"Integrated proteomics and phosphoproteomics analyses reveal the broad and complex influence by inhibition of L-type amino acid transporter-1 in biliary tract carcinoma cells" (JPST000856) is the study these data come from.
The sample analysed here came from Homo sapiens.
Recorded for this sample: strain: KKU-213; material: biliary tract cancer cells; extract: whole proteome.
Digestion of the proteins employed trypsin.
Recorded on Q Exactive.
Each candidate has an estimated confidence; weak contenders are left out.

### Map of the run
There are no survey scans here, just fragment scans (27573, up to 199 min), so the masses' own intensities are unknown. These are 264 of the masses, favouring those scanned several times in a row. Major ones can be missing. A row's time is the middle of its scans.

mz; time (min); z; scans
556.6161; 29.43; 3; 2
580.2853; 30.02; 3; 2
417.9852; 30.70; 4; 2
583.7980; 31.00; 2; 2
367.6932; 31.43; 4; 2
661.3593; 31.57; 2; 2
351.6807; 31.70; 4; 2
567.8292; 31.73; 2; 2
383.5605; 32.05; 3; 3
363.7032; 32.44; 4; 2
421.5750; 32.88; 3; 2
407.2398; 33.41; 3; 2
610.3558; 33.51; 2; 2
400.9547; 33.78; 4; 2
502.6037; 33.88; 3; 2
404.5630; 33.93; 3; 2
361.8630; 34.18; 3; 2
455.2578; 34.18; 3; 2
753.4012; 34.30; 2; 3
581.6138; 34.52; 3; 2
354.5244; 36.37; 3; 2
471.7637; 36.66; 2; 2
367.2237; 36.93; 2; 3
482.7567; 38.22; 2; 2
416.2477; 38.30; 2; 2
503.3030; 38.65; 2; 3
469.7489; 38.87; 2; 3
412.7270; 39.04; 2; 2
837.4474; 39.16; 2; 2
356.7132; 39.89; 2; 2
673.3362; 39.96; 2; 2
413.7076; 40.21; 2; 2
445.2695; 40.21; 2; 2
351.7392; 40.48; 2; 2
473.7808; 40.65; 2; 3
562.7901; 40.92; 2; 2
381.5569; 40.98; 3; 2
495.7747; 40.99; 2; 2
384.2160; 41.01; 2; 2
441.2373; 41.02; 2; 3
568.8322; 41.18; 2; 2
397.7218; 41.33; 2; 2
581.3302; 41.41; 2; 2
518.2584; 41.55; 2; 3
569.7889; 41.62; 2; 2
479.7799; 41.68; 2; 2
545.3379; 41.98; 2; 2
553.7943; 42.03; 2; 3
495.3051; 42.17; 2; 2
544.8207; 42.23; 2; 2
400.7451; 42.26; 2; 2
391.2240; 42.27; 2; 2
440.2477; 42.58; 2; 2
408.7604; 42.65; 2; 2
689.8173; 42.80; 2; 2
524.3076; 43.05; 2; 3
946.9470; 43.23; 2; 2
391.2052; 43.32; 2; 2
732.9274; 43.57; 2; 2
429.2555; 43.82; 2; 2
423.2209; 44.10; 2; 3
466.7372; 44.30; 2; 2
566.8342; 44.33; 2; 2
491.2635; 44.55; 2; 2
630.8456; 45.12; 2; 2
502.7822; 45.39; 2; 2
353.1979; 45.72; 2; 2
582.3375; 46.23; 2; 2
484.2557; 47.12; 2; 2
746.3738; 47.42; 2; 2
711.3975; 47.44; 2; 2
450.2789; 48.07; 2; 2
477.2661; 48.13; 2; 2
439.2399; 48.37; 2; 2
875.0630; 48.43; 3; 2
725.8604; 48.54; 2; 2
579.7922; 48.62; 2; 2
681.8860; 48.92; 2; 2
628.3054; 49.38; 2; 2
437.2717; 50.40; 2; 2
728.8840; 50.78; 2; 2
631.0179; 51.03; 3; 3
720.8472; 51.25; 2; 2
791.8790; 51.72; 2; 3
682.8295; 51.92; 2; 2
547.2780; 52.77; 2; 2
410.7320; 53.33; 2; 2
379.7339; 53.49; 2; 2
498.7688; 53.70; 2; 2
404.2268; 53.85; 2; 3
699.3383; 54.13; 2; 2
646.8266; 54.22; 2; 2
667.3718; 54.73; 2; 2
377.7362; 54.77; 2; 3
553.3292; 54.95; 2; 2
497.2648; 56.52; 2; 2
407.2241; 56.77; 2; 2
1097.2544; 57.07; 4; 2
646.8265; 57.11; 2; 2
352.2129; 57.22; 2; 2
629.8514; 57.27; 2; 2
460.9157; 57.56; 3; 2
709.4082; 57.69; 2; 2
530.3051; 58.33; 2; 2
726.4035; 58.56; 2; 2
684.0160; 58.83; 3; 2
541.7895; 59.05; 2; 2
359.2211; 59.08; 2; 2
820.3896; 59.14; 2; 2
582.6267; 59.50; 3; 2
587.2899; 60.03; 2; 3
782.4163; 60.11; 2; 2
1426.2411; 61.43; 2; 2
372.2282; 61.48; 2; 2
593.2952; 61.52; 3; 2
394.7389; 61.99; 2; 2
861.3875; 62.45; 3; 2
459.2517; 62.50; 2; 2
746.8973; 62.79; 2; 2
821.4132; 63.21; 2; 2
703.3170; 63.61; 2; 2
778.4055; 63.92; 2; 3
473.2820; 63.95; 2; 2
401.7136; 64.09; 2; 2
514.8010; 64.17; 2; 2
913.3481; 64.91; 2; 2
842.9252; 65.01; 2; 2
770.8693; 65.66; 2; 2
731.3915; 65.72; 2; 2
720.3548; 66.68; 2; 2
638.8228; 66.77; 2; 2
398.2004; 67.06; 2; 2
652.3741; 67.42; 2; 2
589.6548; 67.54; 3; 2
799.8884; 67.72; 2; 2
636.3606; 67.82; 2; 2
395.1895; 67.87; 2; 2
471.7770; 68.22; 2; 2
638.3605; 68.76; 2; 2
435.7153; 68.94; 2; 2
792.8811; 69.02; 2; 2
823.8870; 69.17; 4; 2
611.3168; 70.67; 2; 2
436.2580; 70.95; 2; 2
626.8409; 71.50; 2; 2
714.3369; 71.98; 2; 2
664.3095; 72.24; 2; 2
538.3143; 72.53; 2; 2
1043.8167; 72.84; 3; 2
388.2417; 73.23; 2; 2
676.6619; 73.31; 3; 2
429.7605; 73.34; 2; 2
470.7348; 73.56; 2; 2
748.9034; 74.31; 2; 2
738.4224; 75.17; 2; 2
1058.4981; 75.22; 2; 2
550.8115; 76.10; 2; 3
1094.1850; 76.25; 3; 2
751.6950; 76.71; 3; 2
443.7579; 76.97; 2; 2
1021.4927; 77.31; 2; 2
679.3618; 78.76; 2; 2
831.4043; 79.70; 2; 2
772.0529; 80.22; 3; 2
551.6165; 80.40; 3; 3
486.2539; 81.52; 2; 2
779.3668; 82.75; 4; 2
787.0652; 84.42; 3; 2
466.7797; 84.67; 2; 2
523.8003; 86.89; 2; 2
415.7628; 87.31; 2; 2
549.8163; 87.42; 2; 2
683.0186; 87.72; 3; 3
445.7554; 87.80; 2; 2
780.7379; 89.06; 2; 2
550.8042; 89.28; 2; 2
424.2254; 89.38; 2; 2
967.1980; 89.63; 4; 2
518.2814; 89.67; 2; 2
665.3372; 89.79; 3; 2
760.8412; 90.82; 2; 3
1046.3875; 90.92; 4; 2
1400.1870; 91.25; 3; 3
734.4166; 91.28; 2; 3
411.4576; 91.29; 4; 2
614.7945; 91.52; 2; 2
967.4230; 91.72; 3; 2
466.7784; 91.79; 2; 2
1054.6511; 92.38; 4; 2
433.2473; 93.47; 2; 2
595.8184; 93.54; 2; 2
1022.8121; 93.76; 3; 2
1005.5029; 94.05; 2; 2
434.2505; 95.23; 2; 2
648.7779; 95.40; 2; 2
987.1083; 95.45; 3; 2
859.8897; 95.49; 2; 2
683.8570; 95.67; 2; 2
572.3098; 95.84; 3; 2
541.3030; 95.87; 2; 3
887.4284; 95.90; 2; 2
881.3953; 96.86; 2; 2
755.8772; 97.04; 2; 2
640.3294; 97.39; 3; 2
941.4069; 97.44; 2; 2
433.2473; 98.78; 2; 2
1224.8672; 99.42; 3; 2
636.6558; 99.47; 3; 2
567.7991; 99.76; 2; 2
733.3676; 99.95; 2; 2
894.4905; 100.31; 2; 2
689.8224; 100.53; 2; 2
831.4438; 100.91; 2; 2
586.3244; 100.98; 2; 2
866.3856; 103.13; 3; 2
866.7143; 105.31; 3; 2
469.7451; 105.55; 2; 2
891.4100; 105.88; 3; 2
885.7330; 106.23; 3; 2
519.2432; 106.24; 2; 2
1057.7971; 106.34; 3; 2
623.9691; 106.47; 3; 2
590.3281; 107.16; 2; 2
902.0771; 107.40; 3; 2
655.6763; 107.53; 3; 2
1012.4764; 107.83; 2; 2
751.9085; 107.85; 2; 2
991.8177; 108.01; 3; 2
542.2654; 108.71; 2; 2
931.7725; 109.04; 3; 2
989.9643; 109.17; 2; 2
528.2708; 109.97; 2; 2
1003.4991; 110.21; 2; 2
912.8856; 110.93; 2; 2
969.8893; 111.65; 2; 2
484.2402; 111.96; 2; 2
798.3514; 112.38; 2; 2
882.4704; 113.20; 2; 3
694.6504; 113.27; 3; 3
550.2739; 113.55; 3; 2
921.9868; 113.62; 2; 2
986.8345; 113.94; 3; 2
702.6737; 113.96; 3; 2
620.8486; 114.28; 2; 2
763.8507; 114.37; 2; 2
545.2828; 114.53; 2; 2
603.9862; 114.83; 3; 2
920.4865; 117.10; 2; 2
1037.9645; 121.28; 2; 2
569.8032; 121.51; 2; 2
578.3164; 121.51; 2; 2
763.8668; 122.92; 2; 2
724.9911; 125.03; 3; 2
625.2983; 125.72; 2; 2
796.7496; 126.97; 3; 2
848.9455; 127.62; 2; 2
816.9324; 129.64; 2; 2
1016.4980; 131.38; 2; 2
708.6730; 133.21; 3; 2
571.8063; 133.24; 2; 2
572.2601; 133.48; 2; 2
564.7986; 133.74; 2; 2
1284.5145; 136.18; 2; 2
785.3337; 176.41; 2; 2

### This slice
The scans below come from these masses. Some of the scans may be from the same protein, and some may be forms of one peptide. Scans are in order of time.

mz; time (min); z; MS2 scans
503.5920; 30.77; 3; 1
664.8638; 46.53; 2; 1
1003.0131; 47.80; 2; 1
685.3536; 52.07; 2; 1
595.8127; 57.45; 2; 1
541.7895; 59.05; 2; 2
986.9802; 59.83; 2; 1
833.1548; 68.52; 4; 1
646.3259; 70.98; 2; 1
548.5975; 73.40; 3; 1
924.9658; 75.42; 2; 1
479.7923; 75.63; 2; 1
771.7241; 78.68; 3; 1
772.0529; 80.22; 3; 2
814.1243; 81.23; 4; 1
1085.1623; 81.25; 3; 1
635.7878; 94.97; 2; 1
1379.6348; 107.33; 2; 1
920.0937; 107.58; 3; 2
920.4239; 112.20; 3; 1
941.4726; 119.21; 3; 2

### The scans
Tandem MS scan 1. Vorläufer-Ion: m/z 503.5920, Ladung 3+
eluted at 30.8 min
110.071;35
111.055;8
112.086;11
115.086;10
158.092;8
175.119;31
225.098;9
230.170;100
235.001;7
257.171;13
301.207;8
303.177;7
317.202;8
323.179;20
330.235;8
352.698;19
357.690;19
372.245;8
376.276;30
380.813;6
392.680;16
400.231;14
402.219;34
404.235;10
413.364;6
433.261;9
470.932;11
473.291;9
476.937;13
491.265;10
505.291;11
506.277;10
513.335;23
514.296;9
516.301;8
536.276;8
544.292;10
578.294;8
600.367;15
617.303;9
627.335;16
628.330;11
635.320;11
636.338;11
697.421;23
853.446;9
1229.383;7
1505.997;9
Ion assignments:
376.276 → y1+
513.335 → y2+
257.171 → y2++
600.367 → y3+
697.421 → y4+
402.219 → b2+
323.179 → b4++
505.291 → y7-H3PO4++
628.330 → b4-NH3+
357.690 → b5-H3PO4++
470.932 → parent-H3PO4+++
110.071 → Imm-H
112.086 → Imm-R-NH3
230.170 → intact tag
Assignment: (tmt)-GDSRS(ph)PSHK(tmt) (confidence 98%)

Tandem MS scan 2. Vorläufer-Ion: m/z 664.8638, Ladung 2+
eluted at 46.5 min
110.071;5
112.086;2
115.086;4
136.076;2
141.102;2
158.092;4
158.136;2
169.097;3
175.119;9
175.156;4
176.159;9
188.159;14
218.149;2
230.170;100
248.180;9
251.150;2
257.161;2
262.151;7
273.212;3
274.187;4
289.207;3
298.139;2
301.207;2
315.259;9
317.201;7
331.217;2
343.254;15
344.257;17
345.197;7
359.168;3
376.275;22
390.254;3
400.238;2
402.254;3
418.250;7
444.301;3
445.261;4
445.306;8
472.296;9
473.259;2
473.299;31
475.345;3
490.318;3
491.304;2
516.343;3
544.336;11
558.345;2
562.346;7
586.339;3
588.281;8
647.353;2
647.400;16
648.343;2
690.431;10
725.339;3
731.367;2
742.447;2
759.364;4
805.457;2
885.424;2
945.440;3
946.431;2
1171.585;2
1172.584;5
Ion assignments:
376.275 → y1+
491.304 → y2+
345.197 → b1+
473.259 → b2+
588.281 → b3+
725.339 → b4+
317.201 → a1+
445.261 → a2+
110.071 → Imm-H
230.170 → intact tag
Assignment: (tmt)-DQDHLDK(tmt) (confidence 98%)

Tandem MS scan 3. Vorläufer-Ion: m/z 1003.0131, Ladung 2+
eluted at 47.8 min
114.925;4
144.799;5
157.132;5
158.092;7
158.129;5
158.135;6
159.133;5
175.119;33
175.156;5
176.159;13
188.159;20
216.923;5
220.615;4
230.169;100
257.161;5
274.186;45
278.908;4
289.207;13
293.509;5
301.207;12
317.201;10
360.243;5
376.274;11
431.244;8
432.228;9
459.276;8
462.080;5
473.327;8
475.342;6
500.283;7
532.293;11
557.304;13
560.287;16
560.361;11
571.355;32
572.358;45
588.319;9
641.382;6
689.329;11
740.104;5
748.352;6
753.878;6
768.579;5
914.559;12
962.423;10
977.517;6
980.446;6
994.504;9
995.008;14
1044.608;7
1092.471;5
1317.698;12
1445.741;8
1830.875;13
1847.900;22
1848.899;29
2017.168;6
Ion assignments:
175.119 → y1+
274.186 → y2+
500.283 → y4+
557.304 → y5+
914.559 → y6+
1445.741 → y11+
317.201 → b1+
431.244 → b2+
560.287 → b3+
689.329 → b4+
962.423 → b7+
158.092 → y1-NH3+
257.161 → y2-NH3+
289.207 → a1+
532.293 → a3+
994.504 → parent-NH3++
641.382 → int EK(tmt)GP
230.169 → intact tag
995.008 → parent-NH3++ 13C
Assignment: (tmt)-SNEEGSEEK(tmt)GPEVR (confidence 99%)

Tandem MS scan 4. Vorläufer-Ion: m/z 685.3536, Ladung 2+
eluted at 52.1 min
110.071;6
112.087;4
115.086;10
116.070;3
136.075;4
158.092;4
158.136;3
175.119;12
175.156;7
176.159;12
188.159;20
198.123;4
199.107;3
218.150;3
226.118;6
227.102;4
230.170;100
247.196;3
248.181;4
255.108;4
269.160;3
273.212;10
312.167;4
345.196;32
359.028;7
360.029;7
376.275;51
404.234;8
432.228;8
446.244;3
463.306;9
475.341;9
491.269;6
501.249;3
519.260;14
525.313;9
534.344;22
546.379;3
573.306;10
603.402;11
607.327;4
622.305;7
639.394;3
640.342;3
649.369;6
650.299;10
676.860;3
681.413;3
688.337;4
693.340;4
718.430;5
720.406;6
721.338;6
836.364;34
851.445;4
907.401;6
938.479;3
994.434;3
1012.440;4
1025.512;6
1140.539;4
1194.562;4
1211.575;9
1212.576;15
Ion assignments:
376.275 → y1+
463.306 → y2+
534.344 → y3+
649.369 → y4+
720.406 → y5+
851.445 → y6+
938.479 → y7+
1025.512 → y8+
345.196 → b1+
432.228 → b2+
519.260 → b3+
650.299 → b4+
721.338 → b5+
836.364 → b6+
907.401 → b7+
994.434 → b8+
501.249 → b3-H2O+
404.234 → a2+
491.269 → a3+
622.305 → a4+
693.340 → a5+
230.170 → intact tag
Assignment: (tmt)-DSSMADASK(tmt) (confidence 99%)

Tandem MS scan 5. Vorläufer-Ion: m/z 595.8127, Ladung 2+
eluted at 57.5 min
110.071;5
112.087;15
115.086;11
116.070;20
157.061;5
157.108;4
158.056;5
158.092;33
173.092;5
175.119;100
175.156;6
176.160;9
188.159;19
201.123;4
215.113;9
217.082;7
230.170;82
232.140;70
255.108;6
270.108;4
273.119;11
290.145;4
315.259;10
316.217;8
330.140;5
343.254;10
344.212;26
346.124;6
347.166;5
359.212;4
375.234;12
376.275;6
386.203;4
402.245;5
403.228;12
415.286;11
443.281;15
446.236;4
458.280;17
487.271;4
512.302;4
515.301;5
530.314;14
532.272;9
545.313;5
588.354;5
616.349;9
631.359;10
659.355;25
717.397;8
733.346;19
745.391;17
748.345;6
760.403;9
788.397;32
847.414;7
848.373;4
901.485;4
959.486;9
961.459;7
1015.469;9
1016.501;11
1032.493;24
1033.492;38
Ion assignments:
175.119 → y1+
290.145 → y2+
403.228 → y3+
532.272 → y4+
748.345 → y6+
847.414 → y7+
344.212 → b1+
443.281 → b2+
530.314 → b3+
659.355 → b4+
788.397 → b5+
901.485 → b6+
1016.501 → b7+
157.108 → y1-H2O+
158.092 → y1-NH3+
273.119 → y2-NH3+
386.203 → y3-NH3+
512.302 → b3-H2O+
316.217 → a1+
415.286 → a2+
631.359 → a4+
760.403 → a5+
346.124 → int SEE
112.087 → Imm-R-NH3
230.170 → intact tag
Assignment: (tmt)-NVSEELDR (confidence 99%)

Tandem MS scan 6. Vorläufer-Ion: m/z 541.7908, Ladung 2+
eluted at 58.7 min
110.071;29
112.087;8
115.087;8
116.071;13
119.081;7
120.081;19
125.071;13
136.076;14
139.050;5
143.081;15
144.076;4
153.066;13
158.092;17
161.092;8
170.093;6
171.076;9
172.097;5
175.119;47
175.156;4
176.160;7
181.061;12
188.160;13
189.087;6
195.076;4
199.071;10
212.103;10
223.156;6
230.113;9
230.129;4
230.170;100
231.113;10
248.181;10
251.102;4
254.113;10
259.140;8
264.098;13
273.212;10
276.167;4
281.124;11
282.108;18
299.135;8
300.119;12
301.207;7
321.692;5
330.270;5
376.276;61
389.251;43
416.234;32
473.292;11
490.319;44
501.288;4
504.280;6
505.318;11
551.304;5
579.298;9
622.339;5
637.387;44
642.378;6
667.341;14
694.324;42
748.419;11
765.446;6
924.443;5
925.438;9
Ion assignments:
175.119 → y1+
276.167 → y2+
389.251 → y3+
504.280 → y4+
667.341 → y5+
301.207 → b1+
416.234 → b2+
579.298 → b3+
694.324 → b4+
158.092 → y1-NH3+
259.140 → y2-NH3+
273.212 → a1+
551.304 → a3+
112.087 → Imm-R-NH3
136.076 → Imm-Y
230.170 → intact tag
Assignment: (tmt)-ADYN(deam)LTR (confidence 90%)

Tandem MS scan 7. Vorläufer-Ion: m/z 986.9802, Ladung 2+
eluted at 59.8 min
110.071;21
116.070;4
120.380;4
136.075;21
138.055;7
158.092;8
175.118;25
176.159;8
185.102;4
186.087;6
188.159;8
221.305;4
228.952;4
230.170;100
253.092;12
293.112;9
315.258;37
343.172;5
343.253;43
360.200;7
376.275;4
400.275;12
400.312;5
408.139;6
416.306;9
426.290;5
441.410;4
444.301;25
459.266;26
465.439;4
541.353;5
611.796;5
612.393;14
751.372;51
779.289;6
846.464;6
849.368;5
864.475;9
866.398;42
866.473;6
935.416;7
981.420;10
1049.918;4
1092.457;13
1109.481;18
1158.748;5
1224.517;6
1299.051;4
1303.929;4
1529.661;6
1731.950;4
Ion assignments:
175.118 → y1+
360.200 → y3+
459.266 → y4+
751.372 → y6+
866.398 → y7+
981.420 → y8+
1109.481 → y9+
1224.517 → y10+
1529.661 → y13+
343.253 → b1+
444.301 → b2+
541.353 → b3+
612.393 → b4+
864.475 → b6+
611.796 → b9++
158.092 → y1-NH3+
343.172 → y3-NH3+
849.368 → y7-NH3+
1092.457 → y9-NH3+
426.290 → b2-H2O+
846.464 → b6-H2O+
315.258 → a1+
416.306 → a2+
186.087 → int GQ
253.092 → int HD
293.112 → int YE
408.139 → int DYE
110.071 → Imm-H
136.075 → Imm-Y
230.170 → intact tag
Assignment: (tmt)-ITPAHDQN(deam)DYEVGQR (confidence 99%)

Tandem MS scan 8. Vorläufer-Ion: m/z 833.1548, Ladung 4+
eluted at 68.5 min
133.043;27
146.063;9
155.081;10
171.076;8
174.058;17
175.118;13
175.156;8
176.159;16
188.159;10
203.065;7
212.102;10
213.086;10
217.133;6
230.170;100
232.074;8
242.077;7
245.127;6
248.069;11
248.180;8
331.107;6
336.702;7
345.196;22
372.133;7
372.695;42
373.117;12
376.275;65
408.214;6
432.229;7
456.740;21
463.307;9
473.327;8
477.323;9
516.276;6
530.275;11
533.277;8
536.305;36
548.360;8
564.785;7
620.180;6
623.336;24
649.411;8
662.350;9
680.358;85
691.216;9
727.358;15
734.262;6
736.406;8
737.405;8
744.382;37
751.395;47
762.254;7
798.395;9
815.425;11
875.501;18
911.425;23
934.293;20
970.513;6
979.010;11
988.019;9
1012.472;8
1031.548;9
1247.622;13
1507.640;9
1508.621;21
Ion assignments:
376.275 → y1+
477.323 → y2+
548.360 → y3+
649.411 → y4+
875.501 → y6+
988.019 → y17++
744.382 → b5+
372.695 → b5++
815.425 → b6+
408.214 → b6++
456.740 → b7++
530.275 → b8++
1031.548 → y8-H2O+
516.276 → y8-H2O++
979.010 → y17-H2O++
727.358 → b5-NH3+
798.395 → b6-NH3+
564.785 → b9-H3PO4++
230.170 → intact tag
Assignment: (tmt)-RGEGDAPFS(ph)EPGTTSTQRPSSPETATK(tmt) (confidence 70%) / (tmt)-RGEGDAPFSEPGTTSTQRPSS(ph)PETATK(tmt) (confidence 10%)
Too few site-determining ions to place the modification firmly.

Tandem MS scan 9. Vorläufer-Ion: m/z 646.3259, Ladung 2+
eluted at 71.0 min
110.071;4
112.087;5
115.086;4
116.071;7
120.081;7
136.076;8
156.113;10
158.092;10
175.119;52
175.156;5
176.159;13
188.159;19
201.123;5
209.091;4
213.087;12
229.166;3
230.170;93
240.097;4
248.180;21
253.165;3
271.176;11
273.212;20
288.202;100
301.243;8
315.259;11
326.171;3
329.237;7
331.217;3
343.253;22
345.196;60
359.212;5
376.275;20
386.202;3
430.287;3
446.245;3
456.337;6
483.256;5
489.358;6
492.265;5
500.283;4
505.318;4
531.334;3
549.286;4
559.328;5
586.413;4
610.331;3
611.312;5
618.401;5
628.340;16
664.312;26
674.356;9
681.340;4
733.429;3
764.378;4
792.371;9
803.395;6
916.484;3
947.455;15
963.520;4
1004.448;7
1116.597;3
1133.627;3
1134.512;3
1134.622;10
Ion assignments:
175.119 → y1+
288.202 → y2+
500.283 → y4+
628.340 → y5+
947.455 → y8+
345.196 → b1+
492.265 → b2+
549.286 → b3+
664.312 → b4+
792.371 → b5+
1004.448 → b7+
158.092 → y1-NH3+
271.176 → y2-NH3+
386.202 → y3-NH3+
483.256 → y4-NH3+
610.331 → y5-H2O+
611.312 → y5-NH3+
764.378 → a5+
213.087 → int PD
326.171 → int PDI
112.087 → Imm-R-NH3
120.081 → Imm-F
230.170 → intact tag
Assignment: (tmt)-N(deam)FGDQPDIR (confidence 99%)

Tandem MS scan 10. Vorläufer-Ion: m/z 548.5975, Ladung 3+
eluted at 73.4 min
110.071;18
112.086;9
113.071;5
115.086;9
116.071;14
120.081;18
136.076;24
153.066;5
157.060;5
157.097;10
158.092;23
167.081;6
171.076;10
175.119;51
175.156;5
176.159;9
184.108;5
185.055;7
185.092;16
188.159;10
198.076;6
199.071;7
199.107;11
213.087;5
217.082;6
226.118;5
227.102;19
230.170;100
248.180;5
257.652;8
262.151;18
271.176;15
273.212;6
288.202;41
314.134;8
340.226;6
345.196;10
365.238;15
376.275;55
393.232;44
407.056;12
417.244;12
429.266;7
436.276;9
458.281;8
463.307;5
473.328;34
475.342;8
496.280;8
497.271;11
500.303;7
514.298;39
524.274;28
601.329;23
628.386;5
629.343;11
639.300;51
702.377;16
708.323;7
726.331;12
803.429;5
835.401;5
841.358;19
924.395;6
Ion assignments:
175.119 → y1+
288.202 → y2+
417.244 → y3+
514.298 → y4+
257.652 → y4++
601.329 → y5+
702.377 → y6+
803.429 → y7+
393.232 → b1+
524.274 → b2+
639.300 → b3+
726.331 → b4+
841.358 → b5+
158.092 → y1-NH3+
271.176 → y2-NH3+
497.271 → y4-NH3+
708.323 → b4-H2O+
924.395 → b6-H2O+
365.238 → a1+
496.280 → a2+
157.097 → int SP-CO
167.081 → int SP-H2O
185.092 → int SP
199.071 → int DT-H2O
199.107 → int PE-CO
217.082 → int DT
227.102 → int PE
314.134 → int SPE
112.086 → Imm-R-NH3
136.076 → Imm-Y
230.170 → intact tag
Assignment: (tmt)-YMN(deam)SDTTSPELR (confidence 99%)

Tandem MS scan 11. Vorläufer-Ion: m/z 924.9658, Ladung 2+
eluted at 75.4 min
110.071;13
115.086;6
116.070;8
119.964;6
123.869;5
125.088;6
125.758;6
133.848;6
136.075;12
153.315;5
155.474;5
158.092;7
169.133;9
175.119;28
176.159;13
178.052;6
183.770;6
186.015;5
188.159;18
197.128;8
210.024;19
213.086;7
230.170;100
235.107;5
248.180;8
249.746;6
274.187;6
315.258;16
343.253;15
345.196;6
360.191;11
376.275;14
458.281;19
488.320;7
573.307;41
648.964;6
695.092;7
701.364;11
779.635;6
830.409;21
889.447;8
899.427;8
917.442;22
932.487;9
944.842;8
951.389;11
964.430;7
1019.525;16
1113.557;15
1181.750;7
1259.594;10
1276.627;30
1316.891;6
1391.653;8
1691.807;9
Ion assignments:
175.119 → y1+
932.487 → y8+
1019.525 → y9+
1391.653 → y12+
343.253 → b1+
458.281 → b2+
573.307 → b3+
701.364 → b4+
830.409 → b5+
917.442 → b6+
1113.557 → b8+
1276.627 → b9+
158.092 → y1-NH3+
899.427 → b6-H2O+
1259.594 → b9-NH3+
315.258 → a1+
889.447 → a6+
169.133 → int PV-CO
197.128 → int PV
235.107 → int YA
360.191 → int PVY
136.075 → Imm-Y
230.170 → intact tag
Assignment: (tmt)-LDDQESPVYAAQQR (confidence 99%)

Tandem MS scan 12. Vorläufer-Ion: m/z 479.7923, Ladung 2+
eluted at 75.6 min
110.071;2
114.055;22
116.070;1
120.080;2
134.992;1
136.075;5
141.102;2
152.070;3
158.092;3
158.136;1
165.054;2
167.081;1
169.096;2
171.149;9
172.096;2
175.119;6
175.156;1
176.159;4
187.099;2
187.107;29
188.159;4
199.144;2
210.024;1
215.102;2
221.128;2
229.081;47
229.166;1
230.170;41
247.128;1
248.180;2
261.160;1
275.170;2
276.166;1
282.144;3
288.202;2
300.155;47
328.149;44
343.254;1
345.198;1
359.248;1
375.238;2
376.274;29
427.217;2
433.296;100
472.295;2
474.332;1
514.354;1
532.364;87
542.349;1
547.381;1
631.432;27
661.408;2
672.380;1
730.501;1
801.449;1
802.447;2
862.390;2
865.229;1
Ion assignments:
376.274 → y1+
433.296 → y2+
532.364 → y3+
631.432 → y4+
730.501 → y5+
114.055 → b1+
229.081 → b2+
328.149 → b3+
427.217 → b4+
359.248 → y1-NH3+
514.354 → y3-H2O+
300.155 → a3+
171.149 → int VV-CO
187.107 → int DV-CO
199.144 → int VV
215.102 → int DV
230.170 → intact tag
Assignment: (ac)-ADVVVGK(tmt) (confidence 99%)

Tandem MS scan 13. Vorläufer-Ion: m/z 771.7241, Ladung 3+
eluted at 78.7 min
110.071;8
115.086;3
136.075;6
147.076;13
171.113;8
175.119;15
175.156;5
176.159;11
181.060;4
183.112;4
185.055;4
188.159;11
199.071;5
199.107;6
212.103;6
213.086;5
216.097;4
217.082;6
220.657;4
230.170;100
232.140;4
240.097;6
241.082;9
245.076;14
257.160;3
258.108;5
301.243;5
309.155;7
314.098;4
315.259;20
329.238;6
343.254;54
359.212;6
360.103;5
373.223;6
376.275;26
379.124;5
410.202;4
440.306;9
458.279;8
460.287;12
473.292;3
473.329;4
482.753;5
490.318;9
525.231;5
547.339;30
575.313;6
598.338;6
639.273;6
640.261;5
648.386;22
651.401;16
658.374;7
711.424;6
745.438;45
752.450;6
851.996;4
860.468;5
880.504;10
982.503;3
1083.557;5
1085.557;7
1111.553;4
Ion assignments:
376.275 → y1+
490.318 → y2+
547.339 → y3+
648.386 → y4+
745.438 → y5+
373.223 → y5++
860.468 → y6+
343.254 → b1+
440.306 → b2+
651.401 → b4+
752.450 → b5+
473.292 → y2-NH3+
315.259 → a1+
309.155 → int PPN
360.103 → int DED
410.202 → int PPNT
639.273 → int PPNTND
230.170 → intact tag
Assignment: (tmt)-LPPNTNDEVDEDPTGNK(tmt) (confidence 99%)

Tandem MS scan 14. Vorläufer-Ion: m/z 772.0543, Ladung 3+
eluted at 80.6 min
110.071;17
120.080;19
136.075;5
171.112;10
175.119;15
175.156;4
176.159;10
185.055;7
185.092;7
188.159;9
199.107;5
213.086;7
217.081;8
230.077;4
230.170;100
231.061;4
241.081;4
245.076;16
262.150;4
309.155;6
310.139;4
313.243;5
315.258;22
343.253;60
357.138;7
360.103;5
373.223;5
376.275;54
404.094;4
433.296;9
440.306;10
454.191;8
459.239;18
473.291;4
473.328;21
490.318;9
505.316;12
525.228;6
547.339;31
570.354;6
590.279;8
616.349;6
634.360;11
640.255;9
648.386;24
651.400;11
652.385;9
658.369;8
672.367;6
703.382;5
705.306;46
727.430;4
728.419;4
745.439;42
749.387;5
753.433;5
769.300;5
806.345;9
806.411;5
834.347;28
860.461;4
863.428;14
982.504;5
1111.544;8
Compared with scan 13, the neutral mass is about 0.99 Da heavier. The peaks in common include scan 13's b2+, y1+, y2+, y3+, y4+, y5+, y5++ and y6+. Moved by the same mass: scan 13's b4+ to 652.385, b5+ to 753.433.
Ion assignments:
376.275 → y1+
490.318 → y2+
547.339 → y3+
648.386 → y4+
745.439 → y5+
373.223 → y5++
860.461 → y6+
343.253 → b1+
440.306 → b2+
652.385 → b4+
753.433 → b5+
982.504 → b7+
1111.544 → b8+
473.291 → y2-NH3+
727.430 → y5-H2O+
728.419 → y5-NH3+
315.258 → a1+
310.139 → int PPN(deam)
360.103 → int DED
525.228 → int PPN(deam)TN
640.255 → int PPN(deam)TND
230.170 → intact tag
Assignment: (tmt)-LPPN(deam)TNDEVDEDPTGNK(tmt) (confidence 90%) / (tmt)-LPPNTN(deam)DEVDEDPTGNK(tmt) (confidence 5%)
Too few site-determining ions to place the modification firmly.

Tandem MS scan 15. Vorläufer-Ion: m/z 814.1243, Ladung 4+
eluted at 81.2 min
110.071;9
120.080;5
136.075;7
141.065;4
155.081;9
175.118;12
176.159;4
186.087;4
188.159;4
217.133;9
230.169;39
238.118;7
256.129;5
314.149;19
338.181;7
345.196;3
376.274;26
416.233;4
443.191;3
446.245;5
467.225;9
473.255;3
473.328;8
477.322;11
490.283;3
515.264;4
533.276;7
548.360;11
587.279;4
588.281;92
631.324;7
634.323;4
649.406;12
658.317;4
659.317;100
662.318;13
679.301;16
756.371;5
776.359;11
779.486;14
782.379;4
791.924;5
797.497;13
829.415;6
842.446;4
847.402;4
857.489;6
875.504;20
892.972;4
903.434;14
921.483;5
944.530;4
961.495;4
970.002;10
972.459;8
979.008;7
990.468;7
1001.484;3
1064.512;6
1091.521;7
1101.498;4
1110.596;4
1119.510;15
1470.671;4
Ion assignments:
376.274 → y1+
477.322 → y2+
548.360 → y3+
649.406 → y4+
875.504 → y6+
416.233 → b2+
473.255 → b3+
588.281 → b4+
659.317 → b5+
756.371 → b6+
903.434 → b7+
990.468 → b8+
1119.510 → b9+
857.489 → y6-H2O+
944.530 → y7-H3PO4+
972.459 → b8-H2O+
1101.498 → b9-H2O+
631.324 → a5+
1091.521 → a9+
155.081 → int PG
238.118 → int PGT-H2O
256.129 → int PGT
120.080 → Imm-F
230.169 → intact tag
Assignment: (tmt)-GEGDAPFSEPGTTSTQRPS(ph)S(ph)PETATK(tmt) (confidence 20%) / (tmt)-GEGDAPFSEPGTTS(ph)TQRPSS(ph)PETATK(tmt) (confidence 20%) / (tmt)-GEGDAPFSEPGTT(ph)STQRPSS(ph)PETATK(tmt) (confidence 15%) / (tmt)-GEGDAPFSEPGTTST(ph)QRPSS(ph)PETATK(tmt) (confidence 15%)
Too few site-determining ions to place the modification firmly.

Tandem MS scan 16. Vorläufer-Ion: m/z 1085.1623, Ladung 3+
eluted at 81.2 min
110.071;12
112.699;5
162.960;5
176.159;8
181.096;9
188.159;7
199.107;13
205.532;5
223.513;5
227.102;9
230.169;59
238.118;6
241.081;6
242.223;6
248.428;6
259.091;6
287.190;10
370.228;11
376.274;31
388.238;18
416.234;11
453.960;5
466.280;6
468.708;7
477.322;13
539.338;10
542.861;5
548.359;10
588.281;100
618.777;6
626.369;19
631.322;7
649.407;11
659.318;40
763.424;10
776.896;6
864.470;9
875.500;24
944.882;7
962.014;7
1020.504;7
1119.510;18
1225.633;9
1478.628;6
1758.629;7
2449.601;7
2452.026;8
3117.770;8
Ion assignments:
376.274 → y1+
477.322 → y2+
548.359 → y3+
649.407 → y4+
875.500 → y6+
287.190 → b1+
416.234 → b2+
588.281 → b4+
659.318 → b5+
1119.510 → b9+
388.238 → a2+
631.322 → a5+
199.107 → int EP-CO
227.102 → int EP
230.169 → intact tag
Assignment: (tmt)-GEGDAPFSEPGTTSTQRPS(ph)S(ph)PETATK(tmt) (confidence 20%) / (tmt)-GEGDAPFSEPGTTS(ph)TQRPSS(ph)PETATK(tmt) (confidence 15%) / (tmt)-GEGDAPFSEPGTT(ph)STQRPSS(ph)PETATK(tmt) (confidence 10%) / (tmt)-GEGDAPFSEPGT(ph)TSTQRPSS(ph)PETATK(tmt) (confidence 10%)
Too few site-determining ions to place the modification firmly.

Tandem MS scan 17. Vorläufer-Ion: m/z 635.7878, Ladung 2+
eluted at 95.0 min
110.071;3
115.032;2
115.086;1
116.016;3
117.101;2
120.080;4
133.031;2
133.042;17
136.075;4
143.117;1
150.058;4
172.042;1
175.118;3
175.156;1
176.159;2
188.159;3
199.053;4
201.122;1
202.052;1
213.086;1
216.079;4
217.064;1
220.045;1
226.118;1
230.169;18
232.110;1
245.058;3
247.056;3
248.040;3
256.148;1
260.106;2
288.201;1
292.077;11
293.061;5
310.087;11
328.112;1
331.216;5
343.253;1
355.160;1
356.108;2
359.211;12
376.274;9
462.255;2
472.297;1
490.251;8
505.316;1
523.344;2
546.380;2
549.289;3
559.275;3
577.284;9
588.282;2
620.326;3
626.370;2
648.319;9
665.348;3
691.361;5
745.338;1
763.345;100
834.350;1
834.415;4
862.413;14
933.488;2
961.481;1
Ion assignments:
150.058 → y1+
310.087 → y2+
359.211 → b1+
490.251 → b2+
577.284 → b3+
648.319 → b4+
763.345 → b5+
862.413 → b6+
961.481 → b7+
292.077 → y2-H2O+
559.275 → b3-H2O+
745.338 → b5-H2O+
331.216 → a1+
462.255 → a2+
549.289 → a3+
620.326 → a4+
834.415 → a6+
933.488 → a7+
232.110 → int VC(cam)-CO
260.106 → int VC(cam)
133.042 → Imm-C(cam)
230.169 → intact tag
Assignment: (tmt)-EMSADVVC(cam)M (confidence 99%)

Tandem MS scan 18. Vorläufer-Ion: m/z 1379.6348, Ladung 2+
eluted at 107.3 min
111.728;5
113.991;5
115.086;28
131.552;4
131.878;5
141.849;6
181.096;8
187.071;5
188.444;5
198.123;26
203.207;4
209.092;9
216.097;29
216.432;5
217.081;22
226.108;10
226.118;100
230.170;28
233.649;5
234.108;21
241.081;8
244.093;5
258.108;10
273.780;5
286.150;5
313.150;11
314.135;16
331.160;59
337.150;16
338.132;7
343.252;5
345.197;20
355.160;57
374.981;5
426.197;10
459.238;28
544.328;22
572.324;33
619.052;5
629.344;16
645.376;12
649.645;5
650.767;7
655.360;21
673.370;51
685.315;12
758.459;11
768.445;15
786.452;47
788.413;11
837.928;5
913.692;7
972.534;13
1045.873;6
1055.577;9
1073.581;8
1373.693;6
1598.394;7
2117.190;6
Ion assignments:
234.108 → y2+
331.160 → y3+
685.315 → y6+
345.197 → b1+
459.238 → b2+
572.324 → b3+
673.370 → b4+
786.452 → b5+
972.534 → b6+
1073.581 → b7+
1373.693 → b10+
216.097 → y2-H2O+
217.081 → y2-NH3+
313.150 → y3-H2O+
314.135 → y3-NH3+
655.360 → b4-H2O+
768.445 → b5-H2O+
1055.577 → b7-H2O+
544.328 → a3+
645.376 → a4+
758.459 → a5+
187.071 → int AD
198.123 → int PQ-CO
226.118 → int PQ
244.093 → int EGG
258.108 → int QE
337.150 → int PQE-H2O
355.160 → int PQE
426.197 → int EAPQ
230.170 → intact tag
Assignment: (tmt)-DNLTLWTADNAGEEGGEAPQEPQS (confidence 90%)

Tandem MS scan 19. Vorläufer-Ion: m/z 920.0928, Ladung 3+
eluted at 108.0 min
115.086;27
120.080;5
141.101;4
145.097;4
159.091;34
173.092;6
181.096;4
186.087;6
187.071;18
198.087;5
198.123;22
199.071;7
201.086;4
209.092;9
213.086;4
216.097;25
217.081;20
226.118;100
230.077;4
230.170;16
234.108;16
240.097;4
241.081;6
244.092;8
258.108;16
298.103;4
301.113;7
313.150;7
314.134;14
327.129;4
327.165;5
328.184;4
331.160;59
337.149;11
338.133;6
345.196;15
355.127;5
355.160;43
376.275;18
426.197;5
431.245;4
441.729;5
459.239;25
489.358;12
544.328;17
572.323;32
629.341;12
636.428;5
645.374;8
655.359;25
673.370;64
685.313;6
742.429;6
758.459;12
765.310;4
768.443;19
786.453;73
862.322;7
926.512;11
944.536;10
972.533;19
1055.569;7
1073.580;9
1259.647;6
The same neutral mass as scan 18, at another charge. Recurring here: that scan's b3+, b4+, b5+, b6+, b7+, y2+, y3+ and y6+.
Ion assignments:
234.108 → y2+
331.160 → y3+
685.313 → y6+
345.196 → b1+
459.239 → b2+
572.323 → b3+
673.370 → b4+
786.453 → b5+
972.533 → b6+
1073.580 → b7+
1259.647 → b9+
216.097 → y2-H2O+
217.081 → y2-NH3+
313.150 → y3-H2O+
314.134 → y3-NH3+
655.359 → b4-H2O+
768.443 → b5-H2O+
1055.569 → b7-H2O+
431.245 → a2+
544.328 → a3+
645.374 → a4+
758.459 → a5+
944.536 → a6+
145.097 → int TA-CO
173.092 → int TA
186.087 → int NA
187.071 → int AD
198.123 → int PQ-CO
201.086 → int EA
226.118 → int PQ
230.077 → int DN
240.097 → int QE-H2O
244.092 → int EGG
258.108 → int QE
301.113 → int ADN
337.149 → int PQE-H2O
355.160 → int PQE
426.197 → int EAPQ
159.091 → Imm-W
230.170 → intact tag
Assignment: (tmt)-DNLTLWTADNAGEEGGEAPQEPQS (confidence 90%)

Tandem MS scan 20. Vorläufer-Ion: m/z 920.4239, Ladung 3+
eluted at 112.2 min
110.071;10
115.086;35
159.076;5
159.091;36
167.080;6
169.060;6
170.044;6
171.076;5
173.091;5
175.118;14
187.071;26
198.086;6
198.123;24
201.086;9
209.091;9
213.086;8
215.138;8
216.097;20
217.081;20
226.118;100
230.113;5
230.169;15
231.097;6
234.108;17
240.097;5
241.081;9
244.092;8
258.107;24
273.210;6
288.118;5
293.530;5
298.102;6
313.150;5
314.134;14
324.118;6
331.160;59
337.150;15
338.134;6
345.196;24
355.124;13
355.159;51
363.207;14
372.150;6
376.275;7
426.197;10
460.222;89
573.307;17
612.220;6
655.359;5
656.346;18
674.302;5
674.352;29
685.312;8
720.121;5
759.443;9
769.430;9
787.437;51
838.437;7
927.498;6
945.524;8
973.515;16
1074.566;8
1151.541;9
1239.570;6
Against scan 19, the neutral mass is about 0.99 Da heavier. Shared peaks include that scan's b1+, y2+, y3+ and y6+. Shifted by that mass: that scan's b2+ to 460.222, b3+ to 573.307, b4+ to 674.352, b5+ to 787.437, b6+ to 973.515.
Ion assignments:
234.108 → y2+
331.160 → y3+
685.312 → y6+
345.196 → b1+
460.222 → b2+
573.307 → b3+
674.352 → b4+
787.437 → b5+
973.515 → b6+
1074.566 → b7+
216.097 → y2-H2O+
217.081 → y2-NH3+
313.150 → y3-H2O+
314.134 → y3-NH3+
656.346 → b4-H2O+
769.430 → b5-H2O+
759.443 → a5+
945.524 → a6+
159.076 → int AD-CO
173.091 → int TA
187.071 → int AD
198.123 → int PQ-CO
201.086 → int EA
215.138 → int LT
226.118 → int PQ
230.113 → int QE-CO
240.097 → int QE-H2O
244.092 → int EGG
258.107 → int QE
288.118 → int TAD
337.150 → int PQE-H2O
355.159 → int PQE
372.150 → int ADNA
426.197 → int EAPQ
159.091 → Imm-W
230.169 → intact tag
Assignment: (tmt)-DN(deam)LTLWTADNAGEEGGEAPQEPQS (confidence 90%)

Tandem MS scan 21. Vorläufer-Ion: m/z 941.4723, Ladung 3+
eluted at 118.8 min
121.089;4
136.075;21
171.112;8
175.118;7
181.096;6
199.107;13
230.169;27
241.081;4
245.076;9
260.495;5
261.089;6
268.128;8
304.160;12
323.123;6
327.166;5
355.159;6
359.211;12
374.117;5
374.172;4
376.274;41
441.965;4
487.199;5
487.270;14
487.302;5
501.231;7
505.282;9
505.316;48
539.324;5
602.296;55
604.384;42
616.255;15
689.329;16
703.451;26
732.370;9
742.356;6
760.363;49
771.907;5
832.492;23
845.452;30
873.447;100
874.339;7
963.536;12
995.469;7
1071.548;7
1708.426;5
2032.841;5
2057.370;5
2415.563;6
Ion assignments:
376.274 → y1+
505.316 → y2+
604.384 → y3+
703.451 → y4+
832.492 → y5+
963.536 → y6+
359.211 → b1+
487.270 → b2+
602.296 → b3+
689.329 → b4+
760.363 → b5+
873.447 → b6+
1071.548 → b8+
487.302 → y2-H2O+
742.356 → b5-H2O+
732.370 → a5+
845.452 → a6+
171.112 → int PT-CO
181.096 → int PT-H2O
199.107 → int PT
245.076 → int DE
261.089 → int ME
374.117 → int DEE
374.172 → int ELM
487.199 → int DEEL
501.231 → int PTSSQ
616.255 → int PTSSQD
230.169 → intact tag
Assignment: (tmt)-EQN(deam)SALPTSSQDEELMEVVEK(tmt) (confidence 99%)

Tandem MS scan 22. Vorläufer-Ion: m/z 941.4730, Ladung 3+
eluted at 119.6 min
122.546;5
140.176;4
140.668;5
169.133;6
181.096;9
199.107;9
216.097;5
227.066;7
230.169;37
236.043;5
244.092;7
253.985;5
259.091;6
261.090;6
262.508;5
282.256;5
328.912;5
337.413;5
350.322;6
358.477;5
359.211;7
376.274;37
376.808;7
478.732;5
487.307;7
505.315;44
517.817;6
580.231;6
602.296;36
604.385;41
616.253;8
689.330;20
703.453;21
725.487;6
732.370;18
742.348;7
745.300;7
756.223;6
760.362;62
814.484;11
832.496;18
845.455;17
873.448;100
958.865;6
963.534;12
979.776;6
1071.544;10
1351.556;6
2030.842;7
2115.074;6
The same precursor as scan 21. The peaks in common include that scan's b6+, b8+, y1+, y2+, y3+, y4+, y5+ and y6+.
Ion assignments:
376.274 → y1+
505.315 → y2+
604.385 → y3+
703.453 → y4+
832.496 → y5+
963.534 → y6+
359.211 → b1+
602.296 → b3+
689.330 → b4+
760.362 → b5+
873.448 → b6+
1071.544 → b8+
487.307 → y2-H2O+
814.484 → y5-H2O+
742.348 → b5-H2O+
732.370 → a5+
845.455 → a6+
181.096 → int PT-H2O
199.107 → int PT
216.097 → int SQ
244.092 → int QN(deam)
259.091 → int EE
261.090 → int ME
616.253 → int PTSSQD
230.169 → intact tag
Assignment: (tmt)-EQN(deam)SALPTSSQDEELMEVVEK(tmt) (confidence 90%) / (tmt)-EQ(deam)NSALPTSSQDEELMEVVEK(tmt) (confidence 5%)
Too few site-determining ions to place the modification firmly.

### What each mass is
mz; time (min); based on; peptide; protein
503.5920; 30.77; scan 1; (tmt)-GDSRS(ph)PSHK(tmt); SRRM2
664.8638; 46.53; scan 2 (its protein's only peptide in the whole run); (tmt)-DQDHLDK(tmt); PDRG1 (rests on one peptide)
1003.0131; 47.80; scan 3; (tmt)-SNEEGSEEK(tmt)GPEVR; SFN
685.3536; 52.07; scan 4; (tmt)-DSSMADASK(tmt); SIN3A
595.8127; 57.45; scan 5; (tmt)-NVSEELDR; SF3B3
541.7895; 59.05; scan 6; (tmt)-ADYN(deam)LTR; VARS1
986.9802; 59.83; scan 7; (tmt)-ITPAHDQN(deam)DYEVGQR; VARS1
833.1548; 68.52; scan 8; (tmt)-RGEGDAPFS(ph)EPGTTSTQRPSSPETATK(tmt) (uncertain); SRRM2, if the peptide is right
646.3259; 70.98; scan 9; (tmt)-N(deam)FGDQPDIR; SF3B3
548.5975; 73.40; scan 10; (tmt)-YMN(deam)SDTTSPELR; SIN3A
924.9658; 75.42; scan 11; (tmt)-LDDQESPVYAAQQR; SIN3A
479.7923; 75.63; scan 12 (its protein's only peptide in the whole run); (ac)-ADVVVGK(tmt); CHRAC1 (rests on one peptide)
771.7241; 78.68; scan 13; (tmt)-LPPNTNDEVDEDPTGNK(tmt); SF3B3
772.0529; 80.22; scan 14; (tmt)-LPPN(deam)TNDEVDEDPTGNK(tmt) (site uncertain); SF3B3
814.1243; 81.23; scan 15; (tmt)-GEGDAPFSEPGTTSTQRPS(ph)S(ph)PETATK(tmt) (only a guess); SRRM2, if the peptide is right
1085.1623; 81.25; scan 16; (tmt)-GEGDAPFSEPGTTSTQRPS(ph)S(ph)PETATK(tmt) (only a guess); SRRM2, if the peptide is right
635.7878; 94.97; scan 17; (tmt)-EMSADVVC(cam)M; SF3B3
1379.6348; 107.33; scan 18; (tmt)-DNLTLWTADNAGEEGGEAPQEPQS; SFN
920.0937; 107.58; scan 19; (tmt)-DNLTLWTADNAGEEGGEAPQEPQS; SFN
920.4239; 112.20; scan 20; (tmt)-DN(deam)LTLWTADNAGEEGGEAPQEPQS; SFN
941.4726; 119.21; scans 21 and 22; (tmt)-EQN(deam)SALPTSSQDEELMEVVEK(tmt); SRRM2

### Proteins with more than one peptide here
- Scans 1, 21 and 22: 2 peptides of Serine/arginine repetitive matrix protein 2 (SRRM2, Q9UQ35). These scans cover residues 1224-1244 and 2725-2733 of its 2752 residues. Scans 8, 15 and 16 may belong here too.
- Scans 3, 18, 19 and 20: 2 peptides of 14-3-3 protein sigma (SFN, P31947). These scans cover residues 69-82 and 225-248 of its 248 residues.
- Scans 4, 10 and 11: 3 peptides of Paired amphipathic helix protein Sin3a (SIN3A, Q96ST3). These scans cover residues 5-18, 449-457 and 1105-1116 of its 1273 residues.
- Scans 5, 9, 13, 14 and 17: 4 peptides of Splicing factor 3B subunit 3 (SF3B3, Q15393). These scans cover residues 260-268, 582-590, 1058-1074 and 1192-1199 of its 1217 residues.
- Scans 6 and 7: 2 peptides of Valine--tRNA ligase (VARS1, P26640). These scans cover residues 592-606 and 1123-1129 of its 1264 residues.